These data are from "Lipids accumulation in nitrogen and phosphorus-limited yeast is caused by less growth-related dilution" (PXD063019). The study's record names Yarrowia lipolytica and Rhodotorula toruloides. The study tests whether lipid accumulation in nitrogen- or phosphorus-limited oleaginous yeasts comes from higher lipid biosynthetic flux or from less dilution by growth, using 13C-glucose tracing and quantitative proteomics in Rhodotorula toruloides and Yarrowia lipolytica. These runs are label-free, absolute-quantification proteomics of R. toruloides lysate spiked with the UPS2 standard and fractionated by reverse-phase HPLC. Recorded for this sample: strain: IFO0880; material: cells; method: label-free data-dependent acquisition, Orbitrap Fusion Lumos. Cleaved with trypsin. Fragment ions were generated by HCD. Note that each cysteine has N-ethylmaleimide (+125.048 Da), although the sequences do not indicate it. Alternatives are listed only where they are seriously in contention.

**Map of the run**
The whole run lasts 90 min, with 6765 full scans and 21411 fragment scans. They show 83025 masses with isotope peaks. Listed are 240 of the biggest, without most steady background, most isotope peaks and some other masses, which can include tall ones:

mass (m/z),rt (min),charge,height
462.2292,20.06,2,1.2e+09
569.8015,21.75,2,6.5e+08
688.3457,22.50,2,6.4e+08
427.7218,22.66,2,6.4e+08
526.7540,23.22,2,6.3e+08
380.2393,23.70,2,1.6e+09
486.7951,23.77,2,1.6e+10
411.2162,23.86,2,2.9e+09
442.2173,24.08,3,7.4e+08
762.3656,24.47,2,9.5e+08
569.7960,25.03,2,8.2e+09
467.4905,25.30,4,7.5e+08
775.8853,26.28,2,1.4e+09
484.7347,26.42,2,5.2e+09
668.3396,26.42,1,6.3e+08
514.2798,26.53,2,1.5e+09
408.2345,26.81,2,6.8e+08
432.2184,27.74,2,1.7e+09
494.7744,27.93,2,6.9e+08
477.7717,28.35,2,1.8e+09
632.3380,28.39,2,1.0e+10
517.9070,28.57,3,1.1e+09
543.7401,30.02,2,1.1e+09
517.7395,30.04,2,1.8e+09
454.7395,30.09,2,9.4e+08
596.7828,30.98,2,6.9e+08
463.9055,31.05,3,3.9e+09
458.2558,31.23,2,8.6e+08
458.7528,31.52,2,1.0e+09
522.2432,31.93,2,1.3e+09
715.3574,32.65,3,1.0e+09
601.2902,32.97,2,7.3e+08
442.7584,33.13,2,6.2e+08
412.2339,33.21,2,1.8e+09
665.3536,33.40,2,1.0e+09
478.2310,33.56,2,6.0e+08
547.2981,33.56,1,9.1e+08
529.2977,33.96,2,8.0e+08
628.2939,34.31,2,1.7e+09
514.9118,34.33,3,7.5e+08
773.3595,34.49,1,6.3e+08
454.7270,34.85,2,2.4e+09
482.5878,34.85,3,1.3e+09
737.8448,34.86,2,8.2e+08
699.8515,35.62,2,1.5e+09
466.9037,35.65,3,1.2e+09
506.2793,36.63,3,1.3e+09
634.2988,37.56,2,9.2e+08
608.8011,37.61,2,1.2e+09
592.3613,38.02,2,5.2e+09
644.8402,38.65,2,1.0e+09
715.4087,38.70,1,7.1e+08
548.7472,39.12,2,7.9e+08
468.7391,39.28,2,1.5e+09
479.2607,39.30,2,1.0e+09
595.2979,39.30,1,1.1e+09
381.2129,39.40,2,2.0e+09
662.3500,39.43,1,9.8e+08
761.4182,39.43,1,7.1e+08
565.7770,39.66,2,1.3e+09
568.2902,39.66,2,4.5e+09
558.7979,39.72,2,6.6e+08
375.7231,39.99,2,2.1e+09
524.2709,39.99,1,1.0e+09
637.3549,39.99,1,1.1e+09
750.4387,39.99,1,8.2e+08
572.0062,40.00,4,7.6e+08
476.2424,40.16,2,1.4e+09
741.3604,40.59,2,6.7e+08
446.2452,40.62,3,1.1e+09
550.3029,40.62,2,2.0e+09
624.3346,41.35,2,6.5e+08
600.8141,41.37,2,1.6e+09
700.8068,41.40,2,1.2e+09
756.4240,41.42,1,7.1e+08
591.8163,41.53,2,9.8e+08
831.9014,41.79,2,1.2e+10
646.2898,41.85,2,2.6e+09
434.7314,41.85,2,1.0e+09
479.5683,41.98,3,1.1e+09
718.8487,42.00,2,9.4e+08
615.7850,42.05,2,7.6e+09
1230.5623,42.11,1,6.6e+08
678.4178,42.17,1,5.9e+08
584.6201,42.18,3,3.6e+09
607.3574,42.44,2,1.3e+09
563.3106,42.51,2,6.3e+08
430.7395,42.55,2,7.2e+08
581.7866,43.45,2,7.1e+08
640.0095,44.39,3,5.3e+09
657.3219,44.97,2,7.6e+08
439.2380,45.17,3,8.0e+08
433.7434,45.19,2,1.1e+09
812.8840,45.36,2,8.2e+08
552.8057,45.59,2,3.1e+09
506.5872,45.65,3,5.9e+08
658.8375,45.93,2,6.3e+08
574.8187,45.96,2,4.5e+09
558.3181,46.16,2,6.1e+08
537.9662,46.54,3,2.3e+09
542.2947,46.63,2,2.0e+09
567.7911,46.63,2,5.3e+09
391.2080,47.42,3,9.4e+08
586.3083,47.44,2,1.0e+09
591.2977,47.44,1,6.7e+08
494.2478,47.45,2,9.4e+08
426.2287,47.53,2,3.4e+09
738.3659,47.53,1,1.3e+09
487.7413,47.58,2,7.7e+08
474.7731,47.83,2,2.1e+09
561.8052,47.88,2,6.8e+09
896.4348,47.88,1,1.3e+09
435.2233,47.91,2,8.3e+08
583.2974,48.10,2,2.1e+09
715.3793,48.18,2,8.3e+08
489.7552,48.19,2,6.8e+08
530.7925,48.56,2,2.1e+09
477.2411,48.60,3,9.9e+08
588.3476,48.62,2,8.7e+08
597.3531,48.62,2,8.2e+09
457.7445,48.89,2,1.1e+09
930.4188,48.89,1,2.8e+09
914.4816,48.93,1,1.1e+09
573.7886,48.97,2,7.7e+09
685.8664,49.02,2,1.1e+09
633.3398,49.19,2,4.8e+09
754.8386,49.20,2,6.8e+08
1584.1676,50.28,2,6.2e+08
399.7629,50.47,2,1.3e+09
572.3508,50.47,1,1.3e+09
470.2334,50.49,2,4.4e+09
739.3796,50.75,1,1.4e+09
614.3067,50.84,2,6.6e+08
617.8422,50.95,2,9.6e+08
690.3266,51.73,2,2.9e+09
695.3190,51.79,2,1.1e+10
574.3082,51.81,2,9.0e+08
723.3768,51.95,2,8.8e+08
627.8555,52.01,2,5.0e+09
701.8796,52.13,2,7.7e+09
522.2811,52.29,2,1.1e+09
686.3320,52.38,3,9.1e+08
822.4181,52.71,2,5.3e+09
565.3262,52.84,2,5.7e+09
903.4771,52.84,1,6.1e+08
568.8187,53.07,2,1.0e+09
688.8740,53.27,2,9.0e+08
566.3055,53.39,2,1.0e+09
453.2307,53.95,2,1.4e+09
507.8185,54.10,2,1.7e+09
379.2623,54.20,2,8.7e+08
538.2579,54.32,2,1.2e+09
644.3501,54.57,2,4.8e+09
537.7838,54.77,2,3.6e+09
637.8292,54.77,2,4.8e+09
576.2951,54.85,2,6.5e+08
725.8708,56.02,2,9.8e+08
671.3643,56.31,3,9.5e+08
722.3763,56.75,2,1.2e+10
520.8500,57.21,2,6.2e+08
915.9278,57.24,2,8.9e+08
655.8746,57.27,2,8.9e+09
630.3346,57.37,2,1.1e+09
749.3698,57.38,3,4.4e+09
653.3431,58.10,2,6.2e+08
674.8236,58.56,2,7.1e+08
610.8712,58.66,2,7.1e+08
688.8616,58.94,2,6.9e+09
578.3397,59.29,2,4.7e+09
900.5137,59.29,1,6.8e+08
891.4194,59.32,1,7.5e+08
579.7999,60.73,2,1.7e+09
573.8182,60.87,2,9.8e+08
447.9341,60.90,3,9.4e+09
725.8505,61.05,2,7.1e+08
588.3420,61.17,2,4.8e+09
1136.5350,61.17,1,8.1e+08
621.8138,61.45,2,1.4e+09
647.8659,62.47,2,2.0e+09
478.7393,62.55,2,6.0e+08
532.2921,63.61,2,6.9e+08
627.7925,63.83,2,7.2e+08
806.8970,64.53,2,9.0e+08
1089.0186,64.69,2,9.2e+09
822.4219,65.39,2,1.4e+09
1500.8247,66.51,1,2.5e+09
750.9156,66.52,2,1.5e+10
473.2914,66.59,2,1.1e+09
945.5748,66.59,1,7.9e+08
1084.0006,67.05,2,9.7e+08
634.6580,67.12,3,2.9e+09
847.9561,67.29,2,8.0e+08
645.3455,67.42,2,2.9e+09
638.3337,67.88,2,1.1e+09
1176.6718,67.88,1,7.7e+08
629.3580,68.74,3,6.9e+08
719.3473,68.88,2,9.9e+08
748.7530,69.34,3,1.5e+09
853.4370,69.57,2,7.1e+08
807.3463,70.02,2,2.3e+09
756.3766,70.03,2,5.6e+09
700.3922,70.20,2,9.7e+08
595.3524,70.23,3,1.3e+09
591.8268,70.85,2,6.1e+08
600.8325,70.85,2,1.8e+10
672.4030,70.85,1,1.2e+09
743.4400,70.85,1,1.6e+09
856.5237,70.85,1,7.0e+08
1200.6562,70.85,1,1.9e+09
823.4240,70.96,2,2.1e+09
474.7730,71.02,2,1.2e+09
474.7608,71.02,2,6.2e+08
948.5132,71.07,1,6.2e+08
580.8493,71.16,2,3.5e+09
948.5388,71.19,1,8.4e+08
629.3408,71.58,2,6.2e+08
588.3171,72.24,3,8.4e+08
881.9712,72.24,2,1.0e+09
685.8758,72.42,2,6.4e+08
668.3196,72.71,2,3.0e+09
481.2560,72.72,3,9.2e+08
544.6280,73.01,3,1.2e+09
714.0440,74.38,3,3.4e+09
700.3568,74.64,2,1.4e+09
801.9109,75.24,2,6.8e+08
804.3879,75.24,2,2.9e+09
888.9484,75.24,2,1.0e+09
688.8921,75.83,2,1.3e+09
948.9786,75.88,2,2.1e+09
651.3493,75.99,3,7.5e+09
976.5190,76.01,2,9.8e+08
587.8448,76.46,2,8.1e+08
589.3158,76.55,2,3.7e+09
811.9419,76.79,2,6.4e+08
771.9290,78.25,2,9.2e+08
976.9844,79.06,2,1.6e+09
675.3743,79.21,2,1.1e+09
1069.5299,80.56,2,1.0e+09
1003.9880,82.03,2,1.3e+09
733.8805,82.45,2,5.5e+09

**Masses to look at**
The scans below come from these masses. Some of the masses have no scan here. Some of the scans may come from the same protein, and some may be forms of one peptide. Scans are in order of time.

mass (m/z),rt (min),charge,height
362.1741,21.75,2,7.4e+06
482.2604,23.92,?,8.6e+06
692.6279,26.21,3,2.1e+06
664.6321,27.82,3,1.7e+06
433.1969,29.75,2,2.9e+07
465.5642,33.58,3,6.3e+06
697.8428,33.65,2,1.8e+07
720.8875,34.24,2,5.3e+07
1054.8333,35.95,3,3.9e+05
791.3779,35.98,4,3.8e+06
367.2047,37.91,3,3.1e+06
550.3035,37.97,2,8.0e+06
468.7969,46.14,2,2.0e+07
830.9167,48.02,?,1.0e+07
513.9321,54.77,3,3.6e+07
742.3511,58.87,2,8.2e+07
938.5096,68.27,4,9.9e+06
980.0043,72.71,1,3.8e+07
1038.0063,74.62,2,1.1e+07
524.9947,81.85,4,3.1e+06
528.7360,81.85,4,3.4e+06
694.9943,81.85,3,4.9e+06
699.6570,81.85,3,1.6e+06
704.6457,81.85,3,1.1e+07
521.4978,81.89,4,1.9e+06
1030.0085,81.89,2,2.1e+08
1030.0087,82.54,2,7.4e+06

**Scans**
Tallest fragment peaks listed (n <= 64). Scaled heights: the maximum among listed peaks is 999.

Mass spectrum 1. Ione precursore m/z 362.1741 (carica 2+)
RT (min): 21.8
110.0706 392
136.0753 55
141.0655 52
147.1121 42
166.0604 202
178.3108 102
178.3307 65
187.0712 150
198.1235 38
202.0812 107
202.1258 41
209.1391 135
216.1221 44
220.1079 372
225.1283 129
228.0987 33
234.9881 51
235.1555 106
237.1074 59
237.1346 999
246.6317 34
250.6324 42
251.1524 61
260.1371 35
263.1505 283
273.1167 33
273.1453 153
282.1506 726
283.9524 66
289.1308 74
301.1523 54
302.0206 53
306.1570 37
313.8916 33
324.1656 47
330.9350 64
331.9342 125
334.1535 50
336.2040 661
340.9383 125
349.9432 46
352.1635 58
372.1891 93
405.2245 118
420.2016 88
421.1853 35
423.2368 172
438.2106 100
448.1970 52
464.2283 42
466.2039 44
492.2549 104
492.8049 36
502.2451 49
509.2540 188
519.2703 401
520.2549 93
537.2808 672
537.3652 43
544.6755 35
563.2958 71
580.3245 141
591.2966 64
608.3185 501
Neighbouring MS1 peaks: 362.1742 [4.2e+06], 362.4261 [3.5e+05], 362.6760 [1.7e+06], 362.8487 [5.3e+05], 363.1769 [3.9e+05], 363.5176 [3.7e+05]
Peak assignments: no ion series assigned
Proposed sequence: unidentified

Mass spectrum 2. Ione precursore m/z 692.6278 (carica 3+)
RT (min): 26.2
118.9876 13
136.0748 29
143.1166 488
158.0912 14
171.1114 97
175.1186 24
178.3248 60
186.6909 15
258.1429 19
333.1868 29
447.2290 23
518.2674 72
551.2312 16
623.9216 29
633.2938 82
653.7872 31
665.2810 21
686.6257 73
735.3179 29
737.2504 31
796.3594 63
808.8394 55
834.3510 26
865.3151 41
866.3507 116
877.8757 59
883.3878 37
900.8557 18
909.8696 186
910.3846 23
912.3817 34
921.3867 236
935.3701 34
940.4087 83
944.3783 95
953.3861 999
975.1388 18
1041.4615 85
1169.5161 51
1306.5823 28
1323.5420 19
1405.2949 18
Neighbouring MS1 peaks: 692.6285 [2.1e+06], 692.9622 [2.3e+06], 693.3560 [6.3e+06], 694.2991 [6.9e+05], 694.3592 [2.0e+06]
Peak assignments: 175.1186 (y1) | 333.1868 (y3) | 447.2290 (y4) | 518.2674 (y5) | 633.2938 (y6) | 796.3594 (y7) | 883.3878 (y8) | 940.4087 (y9) | 1041.4615 (y10) | 1169.5161 (y11) | 1306.5823 (y12) | 653.7872 (y12 2+) | 735.3179 (y13 2+) | 808.8394 (y14 2+) | 866.3507 (y15 2+) | 909.8696 (y16 2+) | 953.3861 (y17 2+) | 171.1114 (b2) | 258.1429 (b3) | 158.0912 (y1-NH3) | 834.3510 (y15-CH4SO 2+) | 877.8757 (y16-CH4SO 2+) | 900.8557 (y16-H2O 2+) | 921.3867 (y17-CH4SO 2+) | 944.3783 (y17-H2O 2+) | 143.1166 (a2) | 686.6257 (precursor-H2O 3+) | 136.0748 (Y immonium)
Proposed sequence: GISSDM[Oxidation]YHQTGSYDANASR (99%)
Source protein: Arf-GAP domain-containing protein (AAT19DRAFT_9902, A0A2T0A198)

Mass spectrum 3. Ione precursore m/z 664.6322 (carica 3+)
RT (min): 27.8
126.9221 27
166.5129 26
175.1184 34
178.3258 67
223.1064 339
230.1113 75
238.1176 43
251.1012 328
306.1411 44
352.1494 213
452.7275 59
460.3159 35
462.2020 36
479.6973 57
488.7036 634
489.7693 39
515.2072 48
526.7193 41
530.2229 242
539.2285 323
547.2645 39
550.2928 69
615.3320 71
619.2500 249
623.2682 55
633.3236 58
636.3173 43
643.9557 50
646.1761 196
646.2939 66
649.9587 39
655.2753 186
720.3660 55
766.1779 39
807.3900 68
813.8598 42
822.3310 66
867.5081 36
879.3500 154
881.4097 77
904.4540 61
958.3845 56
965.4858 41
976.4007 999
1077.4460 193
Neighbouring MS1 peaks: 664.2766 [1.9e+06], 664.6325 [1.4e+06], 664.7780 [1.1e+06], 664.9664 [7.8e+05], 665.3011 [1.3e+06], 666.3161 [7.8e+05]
Peak assignments: no ion series assigned
Proposed sequence: none found
Several fragments fit a peptide of similar m/z: SYTPGSSADCSK, charge 2, m/z 664.28; its peaks: 251.1012 (b2) | 352.1494 (b3) | 462.2020 (y3) | 822.3310 (y7) | 879.3500 (y8) | 976.4007 (y9) | 1077.4460 (y10)

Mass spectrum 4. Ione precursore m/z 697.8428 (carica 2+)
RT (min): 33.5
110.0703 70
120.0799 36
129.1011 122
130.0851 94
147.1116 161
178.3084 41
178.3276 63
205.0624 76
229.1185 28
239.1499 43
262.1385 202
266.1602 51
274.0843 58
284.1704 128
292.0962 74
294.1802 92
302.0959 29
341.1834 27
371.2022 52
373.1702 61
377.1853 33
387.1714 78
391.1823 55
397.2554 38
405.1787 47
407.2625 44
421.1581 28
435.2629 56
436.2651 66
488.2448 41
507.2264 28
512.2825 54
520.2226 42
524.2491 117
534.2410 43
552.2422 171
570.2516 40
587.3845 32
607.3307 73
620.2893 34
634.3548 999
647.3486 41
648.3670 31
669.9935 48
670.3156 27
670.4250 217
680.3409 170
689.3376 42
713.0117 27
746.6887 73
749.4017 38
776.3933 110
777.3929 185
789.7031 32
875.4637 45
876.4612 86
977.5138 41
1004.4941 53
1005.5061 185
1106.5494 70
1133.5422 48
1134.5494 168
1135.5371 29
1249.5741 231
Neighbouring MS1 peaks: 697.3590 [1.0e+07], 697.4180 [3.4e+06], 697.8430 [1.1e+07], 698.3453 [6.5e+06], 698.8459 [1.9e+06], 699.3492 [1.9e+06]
Peak assignments: 147.1116 (y1) | 262.1385 (y2) | 391.1823 (y3) | 520.2226 (y4) | 570.2516 (y9 2+) | 371.2022 (b3) | 647.3486 (b5) | 776.3933 (b6) | 875.4637 (b7) | 1004.4941 (b8) | 1133.5422 (b9) | 129.1011 (y1-H2O) | 130.0851 (y1-NH3) | 373.1702 (y3-H2O) | 239.1499 (b2-NH3) | 689.3376 (precursor-NH3 2+)
Proposed sequence: VRDIYEVEEDK (99%)
Source protein: Phosphoribosylaminoimidazole-succinocarboxamide synthase (FGENESH: predicted gene_1.763, A0A0K3C8G2)

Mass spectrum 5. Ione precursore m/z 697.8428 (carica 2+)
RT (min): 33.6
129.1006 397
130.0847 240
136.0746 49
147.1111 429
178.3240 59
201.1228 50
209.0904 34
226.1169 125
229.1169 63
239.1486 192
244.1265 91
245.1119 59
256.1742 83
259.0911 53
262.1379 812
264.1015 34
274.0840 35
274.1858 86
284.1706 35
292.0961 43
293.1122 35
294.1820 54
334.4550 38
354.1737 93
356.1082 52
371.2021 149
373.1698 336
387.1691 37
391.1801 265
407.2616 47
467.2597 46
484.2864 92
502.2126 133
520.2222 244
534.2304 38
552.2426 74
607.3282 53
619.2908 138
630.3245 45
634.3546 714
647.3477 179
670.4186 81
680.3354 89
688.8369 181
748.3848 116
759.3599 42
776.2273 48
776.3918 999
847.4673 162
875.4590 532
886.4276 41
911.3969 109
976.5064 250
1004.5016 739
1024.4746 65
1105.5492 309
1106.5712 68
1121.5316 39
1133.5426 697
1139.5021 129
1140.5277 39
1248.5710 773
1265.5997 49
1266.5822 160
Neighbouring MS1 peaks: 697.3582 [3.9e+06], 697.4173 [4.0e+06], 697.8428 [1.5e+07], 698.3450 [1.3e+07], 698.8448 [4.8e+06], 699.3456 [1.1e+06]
Same precursor as scan 4 and at about the same time. Recurring here: scan 4's b6, b7, b8, b9, y1, y2, y3 and y4.
Peak assignments: 147.1111 (y1) | 262.1379 (y2) | 391.1801 (y3) | 520.2222 (y4) | 619.2908 (y5) | 911.3969 (y7) | 1024.4746 (y8) | 1139.5021 (y9) | 256.1742 (b2) | 371.2021 (b3) | 484.2864 (b4) | 647.3477 (b5) | 776.3918 (b6) | 875.4590 (b7) | 1004.5016 (b8) | 1133.5426 (b9) | 1248.5710 (b10) | 129.1006 (y1-H2O) | 130.0847 (y1-NH3) | 244.1265 (y2-H2O) | 245.1119 (y2-NH3) | 373.1698 (y3-H2O) | 502.2126 (y4-H2O) | 239.1486 (b2-NH3) | 354.1737 (b3-NH3) | 467.2597 (b4-NH3) | 630.3245 (b5-NH3) | 759.3599 (b6-NH3) | 847.4673 (a7) | 976.5064 (a8) | 1105.5492 (a9) | 688.8369 (precursor-H2O 2+) | 201.1228 (int. DI-CO) | 229.1169 (int. DI) | 259.0911 (int. EE) | 293.1122 (int. YE) | 136.0746 (Y immonium)
Proposed sequence: VRDIYEVEEDK (99%)
Source protein: Phosphoribosylaminoimidazole-succinocarboxamide synthase (FGENESH: predicted gene_1.763, A0A0K3C8G2)

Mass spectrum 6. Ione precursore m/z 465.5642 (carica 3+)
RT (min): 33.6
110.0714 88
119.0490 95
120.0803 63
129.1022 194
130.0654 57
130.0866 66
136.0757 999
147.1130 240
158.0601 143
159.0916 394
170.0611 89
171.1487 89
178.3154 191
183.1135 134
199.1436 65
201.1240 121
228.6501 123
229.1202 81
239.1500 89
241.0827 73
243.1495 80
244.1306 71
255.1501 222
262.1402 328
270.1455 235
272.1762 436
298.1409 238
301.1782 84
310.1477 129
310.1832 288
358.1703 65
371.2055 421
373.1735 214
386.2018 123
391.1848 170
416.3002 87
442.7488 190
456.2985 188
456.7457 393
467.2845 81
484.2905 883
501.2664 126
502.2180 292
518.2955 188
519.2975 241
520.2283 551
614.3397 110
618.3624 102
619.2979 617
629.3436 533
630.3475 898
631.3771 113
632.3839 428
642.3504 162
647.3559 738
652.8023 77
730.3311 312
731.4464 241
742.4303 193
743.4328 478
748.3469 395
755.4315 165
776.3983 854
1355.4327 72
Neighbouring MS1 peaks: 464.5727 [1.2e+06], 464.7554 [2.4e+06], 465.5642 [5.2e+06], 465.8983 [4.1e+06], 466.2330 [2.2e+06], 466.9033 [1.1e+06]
The same neutral mass as scan 4, at another charge and at about the same time. The peaks in common include that scan's b3, b5, b6, y1, y2, y3 and y4.
Peak assignments: 147.1130 (y1) | 262.1402 (y2) | 391.1848 (y3) | 520.2283 (y4) | 619.2979 (y5) | 748.3469 (y6) | 371.2055 (b3) | 484.2905 (b4) | 647.3559 (b5) | 776.3983 (b6) | 129.1022 (y1-H2O) | 130.0866 (y1-NH3) | 244.1306 (y2-H2O) | 373.1735 (y3-H2O) | 502.2180 (y4-H2O) | 730.3311 (y6-H2O) | 239.1500 (b2-NH3) | 120.0803 (b2-NH3 2+) | 629.3436 (b5-H2O) | 456.2985 (a4) | 201.1240 (int. DI-CO) | 229.1202 (int. DI) | 136.0757 (Y immonium)
Proposed sequence: VRDIYEVEEDK (99%)
Source protein: Phosphoribosylaminoimidazole-succinocarboxamide synthase (FGENESH: predicted gene_1.763, A0A0K3C8G2)

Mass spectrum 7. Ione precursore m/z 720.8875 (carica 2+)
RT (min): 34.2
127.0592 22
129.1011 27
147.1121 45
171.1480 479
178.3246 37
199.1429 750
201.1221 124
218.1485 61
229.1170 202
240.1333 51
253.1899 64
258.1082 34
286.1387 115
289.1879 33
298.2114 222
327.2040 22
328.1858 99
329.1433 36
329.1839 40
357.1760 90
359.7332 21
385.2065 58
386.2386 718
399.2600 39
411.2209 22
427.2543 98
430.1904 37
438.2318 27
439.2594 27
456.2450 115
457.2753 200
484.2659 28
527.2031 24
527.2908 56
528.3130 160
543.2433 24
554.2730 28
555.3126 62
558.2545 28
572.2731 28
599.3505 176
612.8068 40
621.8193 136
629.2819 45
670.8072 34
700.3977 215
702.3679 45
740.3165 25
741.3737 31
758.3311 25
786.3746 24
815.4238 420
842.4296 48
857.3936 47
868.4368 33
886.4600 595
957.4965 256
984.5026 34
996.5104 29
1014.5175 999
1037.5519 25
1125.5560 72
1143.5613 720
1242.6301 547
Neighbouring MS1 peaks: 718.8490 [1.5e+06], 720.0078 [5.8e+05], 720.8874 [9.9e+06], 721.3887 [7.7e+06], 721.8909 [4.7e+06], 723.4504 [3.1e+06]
Peak assignments: 147.1121 (y1) | 218.1485 (y2) | 289.1879 (y3) | 386.2386 (y4) | 457.2753 (y5) | 528.3130 (y6) | 599.3505 (y7) | 700.3977 (y8) | 815.4238 (y9) | 886.4600 (y10) | 957.4965 (y11) | 1014.5175 (y12) | 1143.5613 (y13) | 1242.6301 (y14) | 621.8193 (y14 2+) | 199.1429 (b2) | 298.2114 (b3) | 427.2543 (b4) | 555.3126 (b6) | 741.3737 (b8) | 842.4296 (b9) | 984.5026 (b11) | 129.1011 (y1-H2O) | 201.1221 (y2-NH3) | 996.5104 (y12-H2O) | 1125.5560 (y13-H2O) | 612.8068 (y14-H2O 2+) | 171.1480 (a2) | 399.2600 (a4) | 229.1170 (int. VE) | 240.1333 (int. AAP) | 258.1082 (int. EGA) | 286.1387 (int. VEG) | 328.1858 (int. VVE) | 329.1433 (int. EGAA) | 357.1760 (int. VEGA) | 385.2065 (int. VVEG)
Proposed sequence: VVVEGAADTAAAPAAK (99%)
Source protein: Arf-GAP domain-containing protein (AAT19DRAFT_9902, A0A2T0A198)

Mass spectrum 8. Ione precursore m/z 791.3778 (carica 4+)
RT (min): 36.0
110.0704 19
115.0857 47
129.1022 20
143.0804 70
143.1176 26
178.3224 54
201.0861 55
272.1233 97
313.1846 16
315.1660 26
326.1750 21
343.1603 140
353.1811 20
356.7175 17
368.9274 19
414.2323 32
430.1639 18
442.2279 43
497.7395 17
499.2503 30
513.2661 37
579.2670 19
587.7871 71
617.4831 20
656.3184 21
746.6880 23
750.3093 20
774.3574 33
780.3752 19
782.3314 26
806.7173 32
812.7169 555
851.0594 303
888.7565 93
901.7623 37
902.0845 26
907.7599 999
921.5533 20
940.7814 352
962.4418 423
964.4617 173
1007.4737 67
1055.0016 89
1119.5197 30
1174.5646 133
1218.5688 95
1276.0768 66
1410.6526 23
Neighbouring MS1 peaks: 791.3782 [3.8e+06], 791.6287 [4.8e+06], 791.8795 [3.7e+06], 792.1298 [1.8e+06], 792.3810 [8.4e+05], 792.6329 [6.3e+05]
Peak assignments: 1174.5646 (y13) | 587.7871 (y13 2+) | 656.3184 (y14 2+) | 962.4418 (y21 2+) | 1055.0016 (y23 2+) | 1119.5197 (y24 2+) | 746.6880 (y24 3+) | 1218.5688 (y26 2+) | 812.7169 (y26 3+) | 1276.0768 (y27 2+) | 851.0594 (y27 3+) | 888.7565 (y28 3+) | 907.7599 (y29 3+) | 940.7814 (y30 3+) | 964.4617 (y31 3+) | 1007.4737 (y32 3+) | 143.0804 (b2) | 272.1233 (b3) | 343.1603 (b4) | 442.2279 (b5) | 499.2503 (b6) | 129.1022 (y1-H2O) | 115.0857 (a2) | 315.1660 (a4) | 414.2323 (a5) | 201.0861 (int. AE) | 513.2661 (int. PTEGK) | 110.0704 (H immonium)
Proposed sequence: AAEAVGIDPTEGKPGSGEGQHPNAGSGGESTGLK (90%)
Source protein: Protein phosphatase 2C-domain containing protein (AAT19DRAFT_9976, A0A2T0A1J1)

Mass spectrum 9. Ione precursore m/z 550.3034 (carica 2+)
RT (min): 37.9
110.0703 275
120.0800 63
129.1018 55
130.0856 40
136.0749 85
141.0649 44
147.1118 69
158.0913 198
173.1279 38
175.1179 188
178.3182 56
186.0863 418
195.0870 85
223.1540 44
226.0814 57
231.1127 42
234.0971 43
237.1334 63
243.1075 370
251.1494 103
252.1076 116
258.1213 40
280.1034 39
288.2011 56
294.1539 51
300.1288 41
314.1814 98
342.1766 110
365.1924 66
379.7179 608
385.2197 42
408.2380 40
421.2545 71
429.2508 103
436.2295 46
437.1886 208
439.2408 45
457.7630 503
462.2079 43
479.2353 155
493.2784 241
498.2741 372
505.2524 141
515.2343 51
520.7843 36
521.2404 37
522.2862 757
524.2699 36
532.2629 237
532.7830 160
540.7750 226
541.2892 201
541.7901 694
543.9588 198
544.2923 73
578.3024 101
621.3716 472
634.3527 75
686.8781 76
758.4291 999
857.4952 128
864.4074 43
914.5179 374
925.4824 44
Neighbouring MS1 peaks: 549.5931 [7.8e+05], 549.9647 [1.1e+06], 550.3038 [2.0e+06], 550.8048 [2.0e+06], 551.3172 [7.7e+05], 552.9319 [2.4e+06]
Peak assignments: 175.1179 (y1) | 421.2545 (y3) | 621.3716 (y5) | 758.4291 (y6) | 379.7179 (y6 2+) | 857.4952 (y7) | 429.2508 (y7 2+) | 914.5179 (y8) | 457.7630 (y8 2+) | 493.2784 (y9 2+) | 186.0863 (b2) | 243.1075 (b3) | 342.1766 (b4) | 479.2353 (b5) | 578.3024 (b6) | 925.4824 (b9) | 226.0814 (b3-NH3) | 462.2079 (b5-NH3) | 231.1127 (b5-H2O 2+) | 158.0913 (a2) | 314.1814 (a4) | 541.7901 (precursor-NH3 2+) | 237.1334 (int. VH) | 294.1539 (int. GVH) | 365.1924 (int. AGVH) | 110.0703 (H immonium) | 120.0800 (F immonium)
Proposed sequence: NAGVHVTFVR (99%)
Source protein: Arf-GAP domain-containing protein (AAT19DRAFT_9902, A0A2T0A198)

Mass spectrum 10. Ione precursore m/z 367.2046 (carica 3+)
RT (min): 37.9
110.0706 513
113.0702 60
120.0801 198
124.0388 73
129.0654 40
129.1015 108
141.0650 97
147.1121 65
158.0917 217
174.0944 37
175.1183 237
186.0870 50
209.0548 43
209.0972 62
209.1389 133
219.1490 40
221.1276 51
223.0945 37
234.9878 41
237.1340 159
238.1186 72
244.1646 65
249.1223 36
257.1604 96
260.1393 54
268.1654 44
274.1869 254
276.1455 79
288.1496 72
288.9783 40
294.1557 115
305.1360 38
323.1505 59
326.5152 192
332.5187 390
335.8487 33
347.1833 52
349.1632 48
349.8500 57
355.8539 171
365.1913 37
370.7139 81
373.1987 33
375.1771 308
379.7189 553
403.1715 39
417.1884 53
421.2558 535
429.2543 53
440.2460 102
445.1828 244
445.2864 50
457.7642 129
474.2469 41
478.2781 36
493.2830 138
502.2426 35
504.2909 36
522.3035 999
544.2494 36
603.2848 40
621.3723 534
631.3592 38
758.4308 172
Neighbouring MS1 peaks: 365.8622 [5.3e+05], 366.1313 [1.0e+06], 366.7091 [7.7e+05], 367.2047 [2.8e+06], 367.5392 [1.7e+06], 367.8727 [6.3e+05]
The same neutral mass as scan 9, at another charge and at about the same time. Shared peaks include that scan's y1, y3, y5, y6, y6 2+, y7 2+, y8 2+ and y9 2+.
Peak assignments: 175.1183 (y1) | 274.1869 (y2) | 421.2558 (y3) | 522.3035 (y4) | 621.3723 (y5) | 758.4308 (y6) | 379.7189 (y6 2+) | 429.2543 (y7 2+) | 457.7642 (y8 2+) | 493.2830 (y9 2+) | 186.0870 (b2) | 257.1604 (y2-NH3) | 504.2909 (y4-H2O) | 370.7139 (y6-H2O 2+) | 158.0917 (a2) | 129.0654 (int. AG) | 209.1389 (int. VH-CO) | 221.1276 (int. TF-CO) | 237.1340 (int. VH) | 249.1223 (int. TF) | 294.1557 (int. GVH) | 365.1913 (int. AGVH) | 110.0706 (H immonium) | 120.0801 (F immonium)
Proposed sequence: NAGVHVTFVR (99%)
Source protein: Arf-GAP domain-containing protein (AAT19DRAFT_9902, A0A2T0A198)

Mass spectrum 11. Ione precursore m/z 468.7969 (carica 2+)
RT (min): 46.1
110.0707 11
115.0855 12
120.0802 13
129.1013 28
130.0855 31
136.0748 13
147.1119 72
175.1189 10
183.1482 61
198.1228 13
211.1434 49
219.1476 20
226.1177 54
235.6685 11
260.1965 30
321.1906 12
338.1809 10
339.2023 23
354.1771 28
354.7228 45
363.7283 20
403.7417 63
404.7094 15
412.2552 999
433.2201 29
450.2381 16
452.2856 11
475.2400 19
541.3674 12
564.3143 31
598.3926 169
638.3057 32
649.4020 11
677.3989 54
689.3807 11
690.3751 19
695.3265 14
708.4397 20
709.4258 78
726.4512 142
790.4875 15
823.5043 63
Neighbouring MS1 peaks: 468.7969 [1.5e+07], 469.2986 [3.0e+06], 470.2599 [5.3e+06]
Peak assignments: 147.1119 (y1) | 260.1965 (y2) | 235.6685 (y4 2+) | 541.3674 (y5) | 598.3926 (y6) | 726.4512 (y7) | 363.7283 (y7 2+) | 823.5043 (y8) | 412.2552 (y8 2+) | 211.1434 (b2) | 339.2023 (b3) | 564.3143 (b6) | 677.3989 (b7) | 790.4875 (b8) | 129.1013 (y1-H2O) | 130.0855 (y1-NH3) | 709.4258 (y7-NH3) | 403.7417 (y8-NH3 2+) | 321.1906 (b3-H2O) | 450.2381 (b5-NH3) | 183.1482 (a2) | 649.4020 (a7) | 198.1228 (int. PQ-CO) | 226.1177 (int. PQ) | 354.1771 (int. PQGA)
Proposed sequence: LPQGAPLIK (99%)
Source protein: RNA helicase (RHTO0S_15e03466g, A0A061BD81)

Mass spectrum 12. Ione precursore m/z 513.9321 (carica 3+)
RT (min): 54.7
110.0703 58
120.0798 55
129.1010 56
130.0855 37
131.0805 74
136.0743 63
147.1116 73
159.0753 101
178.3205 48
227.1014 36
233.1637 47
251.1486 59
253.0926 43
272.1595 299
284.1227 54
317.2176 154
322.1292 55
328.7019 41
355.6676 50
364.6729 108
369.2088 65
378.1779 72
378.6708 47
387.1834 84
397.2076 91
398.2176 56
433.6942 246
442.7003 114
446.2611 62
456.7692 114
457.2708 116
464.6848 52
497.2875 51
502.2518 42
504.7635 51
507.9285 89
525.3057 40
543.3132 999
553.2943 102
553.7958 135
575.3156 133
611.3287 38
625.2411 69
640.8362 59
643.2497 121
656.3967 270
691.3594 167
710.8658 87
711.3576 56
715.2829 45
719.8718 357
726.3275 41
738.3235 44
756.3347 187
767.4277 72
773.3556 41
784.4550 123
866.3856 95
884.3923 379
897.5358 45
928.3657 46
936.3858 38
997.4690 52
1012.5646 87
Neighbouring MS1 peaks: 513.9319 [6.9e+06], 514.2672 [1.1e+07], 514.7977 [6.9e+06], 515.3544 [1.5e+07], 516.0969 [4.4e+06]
Peak assignments: 147.1116 (y1) | 317.2176 (y3) | 446.2611 (y4) | 543.3132 (y5) | 272.1595 (y5 2+) | 656.3967 (y6) | 328.7019 (y6 2+) | 784.4550 (y7) | 897.5358 (y8) | 1012.5646 (y9) | 575.3156 (y10 2+) | 640.8362 (y11 2+) | 691.3594 (y12 2+) | 719.8718 (y13 2+) | 159.0753 (b2) | 643.2497 (b6) | 322.1292 (b6 2+) | 756.3347 (b7) | 378.6708 (b7 2+) | 884.3923 (b8) | 442.7003 (b8 2+) | 997.4690 (b9) | 129.1010 (y1-H2O) | 130.0855 (y1-NH3) | 525.3057 (y5-H2O) | 767.4277 (y7-NH3) | 710.8658 (y13-H2O 2+) | 711.3576 (y13-NH3 2+) | 625.2411 (b6-H2O) | 738.3235 (b7-H2O) | 866.3856 (b8-H2O) | 433.6942 (b8-H2O 2+) | 131.0805 (a2) | 507.9285 (precursor-H2O 3+) | 227.1014 (int. PE) | 253.0926 (int. HD) | 284.1227 (int. PEG) | 397.2076 (int. LPEG) | 110.0703 (H immonium)
Proposed sequence: TGTMHDIQLPEGLK (99%)
Source protein: Phosphoribosylaminoimidazole-succinocarboxamide synthase (FGENESH: predicted gene_1.763, A0A0K3C8G2)

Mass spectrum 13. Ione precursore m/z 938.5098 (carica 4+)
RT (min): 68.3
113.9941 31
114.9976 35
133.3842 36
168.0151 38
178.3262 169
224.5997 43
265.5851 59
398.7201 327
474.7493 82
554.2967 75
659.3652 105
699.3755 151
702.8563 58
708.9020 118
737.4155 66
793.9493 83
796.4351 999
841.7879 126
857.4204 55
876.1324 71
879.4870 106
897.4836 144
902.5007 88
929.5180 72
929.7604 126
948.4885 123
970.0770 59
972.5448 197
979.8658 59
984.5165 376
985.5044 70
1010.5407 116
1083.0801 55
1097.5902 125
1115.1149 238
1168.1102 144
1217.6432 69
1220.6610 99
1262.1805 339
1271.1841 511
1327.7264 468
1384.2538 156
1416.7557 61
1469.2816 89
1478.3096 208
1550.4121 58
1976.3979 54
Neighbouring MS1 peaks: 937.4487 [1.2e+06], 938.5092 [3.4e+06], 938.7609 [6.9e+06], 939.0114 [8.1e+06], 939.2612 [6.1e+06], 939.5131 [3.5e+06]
Peak assignments: 699.3755 (y7) | 796.4351 (y8) | 398.7201 (y8 2+) | 897.4836 (y9) | 984.5165 (y10) | 1097.5902 (y11) | 1083.0801 (y23 2+) | 1168.1102 (y25 2+) | 1217.6432 (y26 2+) | 1010.5407 (b10) | 554.2967 (b11 2+) | 659.3652 (b13 2+) | 708.9020 (b14 2+) | 737.4155 (b15 2+) | 793.9493 (b16 2+) | 972.5448 (b20 2+) | 1115.1149 (b23 2+) | 1220.6610 (b26 2+) | 1271.1841 (b27 2+) | 1327.7264 (b28 2+) | 1384.2538 (b29 2+) | 1478.3096 (b31 2+) | 1262.1805 (b27-H2O 2+) | 1469.2816 (b31-H2O 2+)
Proposed sequence: KPLSPAPAM[Oxidation]TPPLVGLGGSRPSTPGGTLLSTPPATSAPR (90%)
Source protein: Arf-GAP domain-containing protein (AAT19DRAFT_9902, A0A2T0A198)

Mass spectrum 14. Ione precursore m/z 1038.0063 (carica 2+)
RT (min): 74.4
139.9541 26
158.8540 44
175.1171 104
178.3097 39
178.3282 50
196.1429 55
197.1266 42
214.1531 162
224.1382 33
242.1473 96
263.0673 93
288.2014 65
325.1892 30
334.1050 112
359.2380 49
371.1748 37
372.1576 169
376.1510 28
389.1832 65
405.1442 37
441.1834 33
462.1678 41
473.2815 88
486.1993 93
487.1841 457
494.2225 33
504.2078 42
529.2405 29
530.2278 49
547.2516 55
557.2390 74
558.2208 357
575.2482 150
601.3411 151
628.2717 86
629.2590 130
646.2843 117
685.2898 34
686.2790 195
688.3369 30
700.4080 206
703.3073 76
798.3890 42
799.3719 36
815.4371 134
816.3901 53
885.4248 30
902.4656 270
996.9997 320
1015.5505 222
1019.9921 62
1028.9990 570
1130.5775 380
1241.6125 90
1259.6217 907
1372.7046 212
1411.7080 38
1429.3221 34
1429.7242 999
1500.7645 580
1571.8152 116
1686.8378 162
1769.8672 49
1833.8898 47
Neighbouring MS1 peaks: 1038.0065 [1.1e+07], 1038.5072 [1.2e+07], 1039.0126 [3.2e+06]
Peak assignments: 175.1171 (y1) | 288.2014 (y2) | 359.2380 (y3) | 473.2815 (y4) | 601.3411 (y5) | 700.4080 (y6) | 815.4371 (y7) | 902.4656 (y8) | 1015.5505 (y9) | 1130.5775 (y10) | 1259.6217 (y11) | 1372.7046 (y12) | 1429.7242 (y13) | 1500.7645 (y14) | 1571.8152 (y15) | 1686.8378 (y16) | 242.1473 (b2) | 389.1832 (b3) | 504.2078 (b4) | 575.2482 (b5) | 646.2843 (b6) | 703.3073 (b7) | 816.3901 (b8) | 1241.6125 (y11-H2O) | 1411.7080 (y13-H2O) | 1769.8672 (y17-CH4SO) | 224.1382 (b2-H2O) | 371.1748 (b3-H2O) | 372.1576 (b3-NH3) | 486.1993 (b4-H2O) | 487.1841 (b4-NH3) | 557.2390 (b5-H2O) | 558.2208 (b5-NH3) | 628.2717 (b6-H2O) | 629.2590 (b6-NH3) | 685.2898 (b7-H2O) | 686.2790 (b7-NH3) | 799.3719 (b8-NH3) | 214.1531 (a2) | 547.2516 (a5) | 1028.9990 (precursor-H2O 2+) | 263.0673 (int. M[Oxidation]D) | 334.1050 (int. M[Oxidation]DA) | 376.1510 (int. IM[Oxidation]D) | 405.1442 (int. M[Oxidation]DAA)
Proposed sequence: QIM[Oxidation]DAAGIEDLSDVQNALR (99%)
Source protein: Arf-GAP domain-containing protein (AAT19DRAFT_9902, A0A2T0A198)

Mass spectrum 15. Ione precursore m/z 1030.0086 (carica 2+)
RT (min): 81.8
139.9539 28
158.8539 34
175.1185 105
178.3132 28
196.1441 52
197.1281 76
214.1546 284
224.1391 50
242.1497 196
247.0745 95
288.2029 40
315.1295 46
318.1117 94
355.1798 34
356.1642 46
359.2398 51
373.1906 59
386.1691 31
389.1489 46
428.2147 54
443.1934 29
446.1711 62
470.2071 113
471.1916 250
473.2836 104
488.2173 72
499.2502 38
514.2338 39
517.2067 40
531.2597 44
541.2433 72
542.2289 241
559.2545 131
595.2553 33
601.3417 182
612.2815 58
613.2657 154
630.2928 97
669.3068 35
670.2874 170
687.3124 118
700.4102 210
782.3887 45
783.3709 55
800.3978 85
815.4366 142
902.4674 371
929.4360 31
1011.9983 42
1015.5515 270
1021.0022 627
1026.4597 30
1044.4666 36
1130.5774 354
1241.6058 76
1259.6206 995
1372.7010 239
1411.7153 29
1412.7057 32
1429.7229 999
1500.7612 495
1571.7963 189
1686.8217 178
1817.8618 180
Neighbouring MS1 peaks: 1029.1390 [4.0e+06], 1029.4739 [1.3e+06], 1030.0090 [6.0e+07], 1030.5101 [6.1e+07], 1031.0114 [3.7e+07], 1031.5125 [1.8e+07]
Against scan 14, the neutral mass is about 16.00 Da lighter. Shared peaks include scan 14's y9, y10, y11, y12, y13, y14, y15 and y16. Shifted by that mass: scan 14's b3 to 373.1906, b4 to 488.2173, b5 to 559.2545, b6 to 630.2928, b7 to 687.3124.
Peak assignments: 175.1185 (y1) | 288.2029 (y2) | 359.2398 (y3) | 473.2836 (y4) | 601.3417 (y5) | 700.4102 (y6) | 815.4366 (y7) | 902.4674 (y8) | 1015.5515 (y9) | 1130.5774 (y10) | 1259.6206 (y11) | 1372.7010 (y12) | 1429.7229 (y13) | 1500.7612 (y14) | 1571.7963 (y15) | 1686.8217 (y16) | 1817.8618 (y17) | 242.1497 (b2) | 373.1906 (b3) | 488.2173 (b4) | 559.2545 (b5) | 630.2928 (b6) | 687.3124 (b7) | 800.3978 (b8) | 929.4360 (b9) | 1044.4666 (b10) | 1241.6058 (y11-H2O) | 1411.7153 (y13-H2O) | 1412.7057 (y13-NH3) | 224.1391 (b2-H2O) | 355.1798 (b3-H2O) | 356.1642 (b3-NH3) | 470.2071 (b4-H2O) | 471.1916 (b4-NH3) | 541.2433 (b5-H2O) | 542.2289 (b5-NH3) | 612.2815 (b6-H2O) | 613.2657 (b6-NH3) | 669.3068 (b7-H2O) | 670.2874 (b7-NH3) | 782.3887 (b8-H2O) | 783.3709 (b8-NH3) | 1026.4597 (b10-H2O) | 214.1546 (a2) | 531.2597 (a5) | 1021.0022 (precursor-H2O 2+) | 247.0745 (int. MD) | 315.1295 (int. DAAG) | 318.1117 (int. MDA) | 389.1489 (int. MDAA)
Proposed sequence: QIMDAAGIEDLSDVQNALR (99%)
Source protein: Arf-GAP domain-containing protein (AAT19DRAFT_9902, A0A2T0A198)

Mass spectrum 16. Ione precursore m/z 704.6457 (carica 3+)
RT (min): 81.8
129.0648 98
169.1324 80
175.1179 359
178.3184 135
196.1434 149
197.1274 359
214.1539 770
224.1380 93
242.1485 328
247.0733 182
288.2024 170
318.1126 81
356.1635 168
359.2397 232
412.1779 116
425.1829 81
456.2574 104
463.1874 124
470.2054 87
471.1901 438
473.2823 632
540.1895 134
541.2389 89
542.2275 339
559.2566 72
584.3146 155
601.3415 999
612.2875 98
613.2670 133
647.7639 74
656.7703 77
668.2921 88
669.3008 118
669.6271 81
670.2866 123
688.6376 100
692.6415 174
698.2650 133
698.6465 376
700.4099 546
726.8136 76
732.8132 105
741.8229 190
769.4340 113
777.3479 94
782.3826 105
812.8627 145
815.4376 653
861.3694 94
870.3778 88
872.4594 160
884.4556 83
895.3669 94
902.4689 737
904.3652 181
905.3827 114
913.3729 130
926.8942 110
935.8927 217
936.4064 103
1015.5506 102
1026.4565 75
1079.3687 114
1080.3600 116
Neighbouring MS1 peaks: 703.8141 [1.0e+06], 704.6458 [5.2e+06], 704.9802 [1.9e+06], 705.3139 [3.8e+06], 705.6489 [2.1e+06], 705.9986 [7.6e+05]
Against scan 15, the neutral mass is about 52.91 Da heavier. Shared peaks include scan 15's y2, y3, y4, y5, y6, y7, y8 and y9.
Peak assignments: 175.1179 (y1) | 288.2024 (y2) | 359.2397 (y3) | 473.2823 (y4) | 601.3415 (y5) | 700.4099 (y6) | 815.4376 (y7) | 902.4689 (y8) | 1015.5506 (y9) | 656.7703 (y11 2+) | 741.8229 (y13 2+) | 777.3479 (y14 2+) | 812.8627 (y15 2+) | 870.3778 (y16 2+) | 935.8927 (y17 2+) | 242.1485 (b2) | 559.2566 (b5) | 456.2574 (y4-NH3) | 584.3146 (y5-NH3) | 884.4556 (y8-H2O) | 647.7639 (y11-H2O 2+) | 732.8132 (y13-H2O 2+) | 861.3694 (y16-H2O 2+) | 926.8942 (y17-H2O 2+) | 224.1380 (b2-H2O) | 356.1635 (b3-NH3) | 470.2054 (b4-H2O) | 471.1901 (b4-NH3) | 541.2389 (b5-H2O) | 542.2275 (b5-NH3) | 613.2670 (b6-NH3) | 669.3008 (b7-H2O) | 670.2866 (b7-NH3) | 782.3826 (b8-H2O) | 1079.3687 (b10-H2O) | 1080.3600 (b10-NH3) | 214.1539 (a2) | 698.6465 (precursor-H2O 3+) | 129.0648 (int. AG) | 247.0733 (int. MD) | 318.1126 (int. MDA)
Proposed sequence: QIMDAAGIEDLSDVQNALR with an iron(III) ion in place of three protons (+52.911 Da) (unlocalised) (90%)
Source protein: Arf-GAP domain-containing protein (AAT19DRAFT_9902, A0A2T0A198)

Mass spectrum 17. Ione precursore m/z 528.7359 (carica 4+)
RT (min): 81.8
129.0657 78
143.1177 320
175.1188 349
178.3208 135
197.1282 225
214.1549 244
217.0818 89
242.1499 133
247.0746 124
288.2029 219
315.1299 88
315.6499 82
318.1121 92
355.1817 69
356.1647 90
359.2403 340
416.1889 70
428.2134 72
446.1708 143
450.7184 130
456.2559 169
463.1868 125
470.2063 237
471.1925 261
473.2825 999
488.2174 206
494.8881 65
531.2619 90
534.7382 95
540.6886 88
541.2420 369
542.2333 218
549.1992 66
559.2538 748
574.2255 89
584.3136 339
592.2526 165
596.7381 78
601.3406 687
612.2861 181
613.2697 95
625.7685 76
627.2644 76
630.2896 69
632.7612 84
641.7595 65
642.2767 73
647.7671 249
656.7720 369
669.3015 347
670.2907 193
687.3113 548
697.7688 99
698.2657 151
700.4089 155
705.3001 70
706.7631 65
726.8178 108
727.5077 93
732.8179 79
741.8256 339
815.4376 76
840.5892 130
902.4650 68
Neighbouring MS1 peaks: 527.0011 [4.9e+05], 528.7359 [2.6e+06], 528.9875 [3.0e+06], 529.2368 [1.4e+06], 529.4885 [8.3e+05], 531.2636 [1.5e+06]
Same neutral mass as scan 16, in a different charge state and at about the same time. A modification may sit on another residue here, which would move the fragments between the two sites. Shared peaks include scan 16's y3, y4, y5, y6, y7, y8, y11 2+ and y13 2+.
Peak assignments: 175.1188 (y1) | 288.2029 (y2) | 359.2403 (y3) | 473.2825 (y4) | 601.3406 (y5) | 700.4089 (y6) | 815.4376 (y7) | 902.4650 (y8) | 592.2526 (y10 2+) | 656.7720 (y11 2+) | 741.8256 (y13 2+) | 242.1499 (b2) | 488.2174 (b4) | 559.2538 (b5) | 630.2896 (b6) | 687.3113 (b7) | 456.2559 (y4-NH3) | 584.3136 (y5-NH3) | 647.7671 (y11-H2O 2+) | 732.8179 (y13-H2O 2+) | 355.1817 (b3-H2O) | 356.1647 (b3-NH3) | 470.2063 (b4-H2O) | 471.1925 (b4-NH3) | 541.2420 (b5-H2O) | 542.2333 (b5-NH3) | 612.2861 (b6-H2O) | 613.2697 (b6-NH3) | 669.3015 (b7-H2O) | 670.2907 (b7-NH3) | 214.1549 (a2) | 531.2619 (a5) | 129.0657 (int. AG) | 247.0746 (int. MD) | 315.1299 (int. DAAG) | 318.1121 (int. MDA)
Proposed sequence: QIMDAAGIEDLSDVQNALR, carrying an iron(III) ion in place of three protons (+52.911 Da) at an undetermined site (90%)
Source protein: Arf-GAP domain-containing protein (AAT19DRAFT_9902, A0A2T0A198)

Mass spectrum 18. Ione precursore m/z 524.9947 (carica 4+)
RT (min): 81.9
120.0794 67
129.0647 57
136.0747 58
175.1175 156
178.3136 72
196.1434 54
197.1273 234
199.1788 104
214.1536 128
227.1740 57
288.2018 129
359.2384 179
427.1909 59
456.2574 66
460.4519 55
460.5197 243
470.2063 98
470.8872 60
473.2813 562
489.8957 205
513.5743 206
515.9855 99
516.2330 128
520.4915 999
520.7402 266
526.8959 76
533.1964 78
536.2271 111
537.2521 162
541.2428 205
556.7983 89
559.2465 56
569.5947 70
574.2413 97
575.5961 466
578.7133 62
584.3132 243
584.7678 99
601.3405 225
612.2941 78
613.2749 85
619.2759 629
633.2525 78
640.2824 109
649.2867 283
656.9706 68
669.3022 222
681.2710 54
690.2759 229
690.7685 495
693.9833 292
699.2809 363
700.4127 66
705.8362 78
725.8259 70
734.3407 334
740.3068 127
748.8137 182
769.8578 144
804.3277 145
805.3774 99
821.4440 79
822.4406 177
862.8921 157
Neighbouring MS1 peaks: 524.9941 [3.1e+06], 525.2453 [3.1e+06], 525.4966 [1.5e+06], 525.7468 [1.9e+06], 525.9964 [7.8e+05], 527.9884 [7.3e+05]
Compared with scan 15, the neutral mass is about 37.95 Da heavier. Shared peaks include scan 15's b5, y1, y2, y3, y4, y5 and y6.
Peak assignments: 175.1175 (y1) | 288.2018 (y2) | 359.2384 (y3) | 473.2813 (y4) | 601.3405 (y5) | 700.4127 (y6) | 427.1909 (y7 2+) | 584.7678 (y10 2+) | 649.2867 (y11 2+) | 705.8362 (y12 2+) | 734.3407 (y13 2+) | 769.8578 (y14 2+) | 805.3774 (y15 2+) | 862.8921 (y16 2+) | 559.2465 (b5) | 456.2574 (y4-NH3) | 584.3132 (y5-NH3) | 640.2824 (y11-H2O 2+) | 725.8259 (y13-NH3 2+) | 470.2063 (b4-H2O) | 541.2428 (b5-H2O) | 669.3022 (b7-H2O) | 214.1536 (a2) | 520.4915 (precursor-H2O 4+) | 520.7402 (precursor-NH3 4+) | 129.0647 (int. AG)
Proposed sequence: QIMDAAGIEDLSDVQNALR and a calcium ion in place of two protons (+37.947 Da), position not fixed by the fragments (90%)
Source protein: Arf-GAP domain-containing protein (AAT19DRAFT_9902, A0A2T0A198)

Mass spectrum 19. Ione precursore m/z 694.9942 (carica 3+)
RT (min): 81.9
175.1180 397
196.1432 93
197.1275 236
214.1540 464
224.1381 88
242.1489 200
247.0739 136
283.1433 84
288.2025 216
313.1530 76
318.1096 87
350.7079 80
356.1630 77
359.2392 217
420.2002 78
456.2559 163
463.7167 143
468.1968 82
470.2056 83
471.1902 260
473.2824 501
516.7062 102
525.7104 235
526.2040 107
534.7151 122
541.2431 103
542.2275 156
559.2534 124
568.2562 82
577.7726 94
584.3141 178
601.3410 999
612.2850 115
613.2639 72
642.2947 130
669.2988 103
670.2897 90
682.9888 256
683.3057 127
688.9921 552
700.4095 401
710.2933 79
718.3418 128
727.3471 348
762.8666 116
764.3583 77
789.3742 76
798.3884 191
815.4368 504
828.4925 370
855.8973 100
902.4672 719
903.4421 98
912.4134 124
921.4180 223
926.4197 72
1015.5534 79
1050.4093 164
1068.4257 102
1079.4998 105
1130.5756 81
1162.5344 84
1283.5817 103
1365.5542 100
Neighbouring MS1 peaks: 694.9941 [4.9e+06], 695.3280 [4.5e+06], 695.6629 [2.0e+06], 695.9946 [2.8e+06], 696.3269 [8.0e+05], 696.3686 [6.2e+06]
Compared with scan 15, this peptide measures about 23.96 Da heavier. Recurring here: that scan's y2, y3, y4, y5, y6, y7, y8 and y9. Moved by the same mass: scan 15's b10 to 1068.4257, y11 to 1283.5817.
Peak assignments: 175.1180 (y1) | 288.2025 (y2) | 359.2392 (y3) | 473.2824 (y4) | 601.3410 (y5) | 700.4095 (y6) | 350.7079 (y6 2+) | 815.4368 (y7) | 902.4672 (y8) | 1015.5534 (y9) | 577.7726 (y10 2+) | 1283.5817 (y11) | 642.2947 (y11 2+) | 727.3471 (y13 2+) | 762.8666 (y14 2+) | 798.3884 (y15 2+) | 855.8973 (y16 2+) | 921.4180 (y17 2+) | 242.1489 (b2) | 559.2534 (b5) | 1068.4257 (b10) | 456.2559 (y4-NH3) | 584.3141 (y5-NH3) | 718.3418 (y13-H2O 2+) | 789.3742 (y15-H2O 2+) | 224.1381 (b2-H2O) | 356.1630 (b3-NH3) | 470.2056 (b4-H2O) | 471.1902 (b4-NH3) | 541.2431 (b5-H2O) | 542.2275 (b5-NH3) | 612.2850 (b6-H2O) | 613.2639 (b6-NH3) | 669.2988 (b7-H2O) | 670.2897 (b7-NH3) | 912.4134 (b9-NH3) | 1050.4093 (b10-H2O) | 1365.5542 (b13-H2O) | 214.1540 (a2) | 688.9921 (precursor-H2O 3+) | 247.0739 (int. MD) | 318.1096 (int. MDA)
Proposed sequence: QIMDAAGIEDLSDVQNALR + an aluminium ion in place of three protons (+23.958 Da) (site open) (90%)
Source protein: Arf-GAP domain-containing protein (AAT19DRAFT_9902, A0A2T0A198)

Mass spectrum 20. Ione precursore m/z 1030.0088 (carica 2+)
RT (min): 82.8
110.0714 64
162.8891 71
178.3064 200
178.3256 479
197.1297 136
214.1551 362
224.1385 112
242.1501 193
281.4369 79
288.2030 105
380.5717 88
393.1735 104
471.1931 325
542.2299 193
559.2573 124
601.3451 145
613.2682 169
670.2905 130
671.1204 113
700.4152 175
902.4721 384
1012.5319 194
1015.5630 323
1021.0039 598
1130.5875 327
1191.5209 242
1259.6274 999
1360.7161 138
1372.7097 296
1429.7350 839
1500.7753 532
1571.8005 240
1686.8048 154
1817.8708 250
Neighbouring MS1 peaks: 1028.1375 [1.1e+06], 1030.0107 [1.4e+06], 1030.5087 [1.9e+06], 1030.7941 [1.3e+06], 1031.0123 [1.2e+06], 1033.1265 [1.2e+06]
The same precursor as scan 15. Recurring here: scan 15's y9, y10, y11, y12, y13, y14, y15 and y17.
Peak assignments: 288.2030 (y2) | 601.3451 (y5) | 700.4152 (y6) | 902.4721 (y8) | 1015.5630 (y9) | 1130.5875 (y10) | 1259.6274 (y11) | 1372.7097 (y12) | 1429.7350 (y13) | 1500.7753 (y14) | 1571.8005 (y15) | 1817.8708 (y17) | 242.1501 (b2) | 559.2573 (b5) | 224.1385 (b2-H2O) | 471.1931 (b4-NH3) | 542.2299 (b5-NH3) | 613.2682 (b6-NH3) | 670.2905 (b7-NH3) | 214.1551 (a2) | 1021.0039 (precursor-H2O 2+)
Proposed sequence: QIMDAAGIEDLSDVQNALR (99%)
Source protein: Arf-GAP domain-containing protein (AAT19DRAFT_9902, A0A2T0A198)

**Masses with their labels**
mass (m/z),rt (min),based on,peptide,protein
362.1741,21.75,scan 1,no label,-
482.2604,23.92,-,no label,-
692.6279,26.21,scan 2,GISSDM[Oxidation]YHQTGSYDANASR,Arf-GAP domain-containing protein (A0A2T0A198)
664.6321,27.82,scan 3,no label,-
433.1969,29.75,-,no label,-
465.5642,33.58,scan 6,VRDIYEVEEDK,Phosphoribosylaminoimidazole-succinocarboxamide synthase (A0A0K3C8G2)
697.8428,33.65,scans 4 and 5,VRDIYEVEEDK,Phosphoribosylaminoimidazole-succinocarboxamide synthase (A0A0K3C8G2)
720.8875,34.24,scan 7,VVVEGAADTAAAPAAK,Arf-GAP domain-containing protein (A0A2T0A198)
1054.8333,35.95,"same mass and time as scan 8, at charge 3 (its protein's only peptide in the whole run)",AAEAVGIDPTEGKPGSGEGQHPNAGSGGESTGLK,Protein phosphatase 2C-domain containing protein (A0A2T0A1J1) (rests on one peptide)
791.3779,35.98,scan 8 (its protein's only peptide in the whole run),AAEAVGIDPTEGKPGSGEGQHPNAGSGGESTGLK,Protein phosphatase 2C-domain containing protein (A0A2T0A1J1) (rests on one peptide)
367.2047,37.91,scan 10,NAGVHVTFVR,Arf-GAP domain-containing protein (A0A2T0A198)
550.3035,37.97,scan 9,NAGVHVTFVR,Arf-GAP domain-containing protein (A0A2T0A198)
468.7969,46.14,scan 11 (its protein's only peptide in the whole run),LPQGAPLIK,RNA helicase (A0A061BD81) (rests on one peptide)
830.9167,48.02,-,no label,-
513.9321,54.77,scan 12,TGTMHDIQLPEGLK,Phosphoribosylaminoimidazole-succinocarboxamide synthase (A0A0K3C8G2)
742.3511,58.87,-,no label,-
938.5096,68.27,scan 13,KPLSPAPAM[Oxidation]TPPLVGLGGSRPSTPGGTLLSTPPATSAPR,Arf-GAP domain-containing protein (A0A2T0A198)
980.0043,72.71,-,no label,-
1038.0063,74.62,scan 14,QIM[Oxidation]DAAGIEDLSDVQNALR,Arf-GAP domain-containing protein (A0A2T0A198)
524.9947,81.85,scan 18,QIMDAAGIEDLSDVQNALR + a calcium ion in place of two protons (+37.947 Da) (site open),Arf-GAP domain-containing protein (A0A2T0A198)
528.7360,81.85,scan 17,QIMDAAGIEDLSDVQNALR + an iron(III) ion in place of three protons (+52.911 Da) (site open),Arf-GAP domain-containing protein (A0A2T0A198)
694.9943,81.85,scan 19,"QIMDAAGIEDLSDVQNALR and an aluminium ion in place of three protons (+23.958 Da), position not fixed by the fragments",Arf-GAP domain-containing protein (A0A2T0A198)
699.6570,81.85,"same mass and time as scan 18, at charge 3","QIMDAAGIEDLSDVQNALR plus a calcium ion in place of two protons (+37.947 Da), site not determined",Arf-GAP domain-containing protein (A0A2T0A198)
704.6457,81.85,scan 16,"QIMDAAGIEDLSDVQNALR plus an iron(III) ion in place of three protons (+52.911 Da), site not determined",Arf-GAP domain-containing protein (A0A2T0A198)
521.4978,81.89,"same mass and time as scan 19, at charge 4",QIMDAAGIEDLSDVQNALR with an aluminium ion in place of three protons (+23.958 Da) (unlocalised),Arf-GAP domain-containing protein (A0A2T0A198)
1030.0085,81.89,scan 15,QIMDAAGIEDLSDVQNALR,Arf-GAP domain-containing protein (A0A2T0A198)
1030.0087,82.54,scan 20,QIMDAAGIEDLSDVQNALR,Arf-GAP domain-containing protein (A0A2T0A198)

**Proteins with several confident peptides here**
- Scans 2, 7, 9, 10, 13, 14, 15, 16, 17, 18, 19 and 20: 5 peptides of Arf-GAP domain-containing protein (AAT19DRAFT_9902, A0A2T0A198). These scans cover residues 53-62, 135-150, 170-208, 406-424 and 478-496 of its 510 residues.
- Scans 4, 5, 6 and 12: 2 peptides of Phosphoribosylaminoimidazole-succinocarboxamide synthase (FGENESH: predicted gene_1.763, A0A0K3C8G2). These scans cover residues 20-30 and 136-149 of its 320 residues.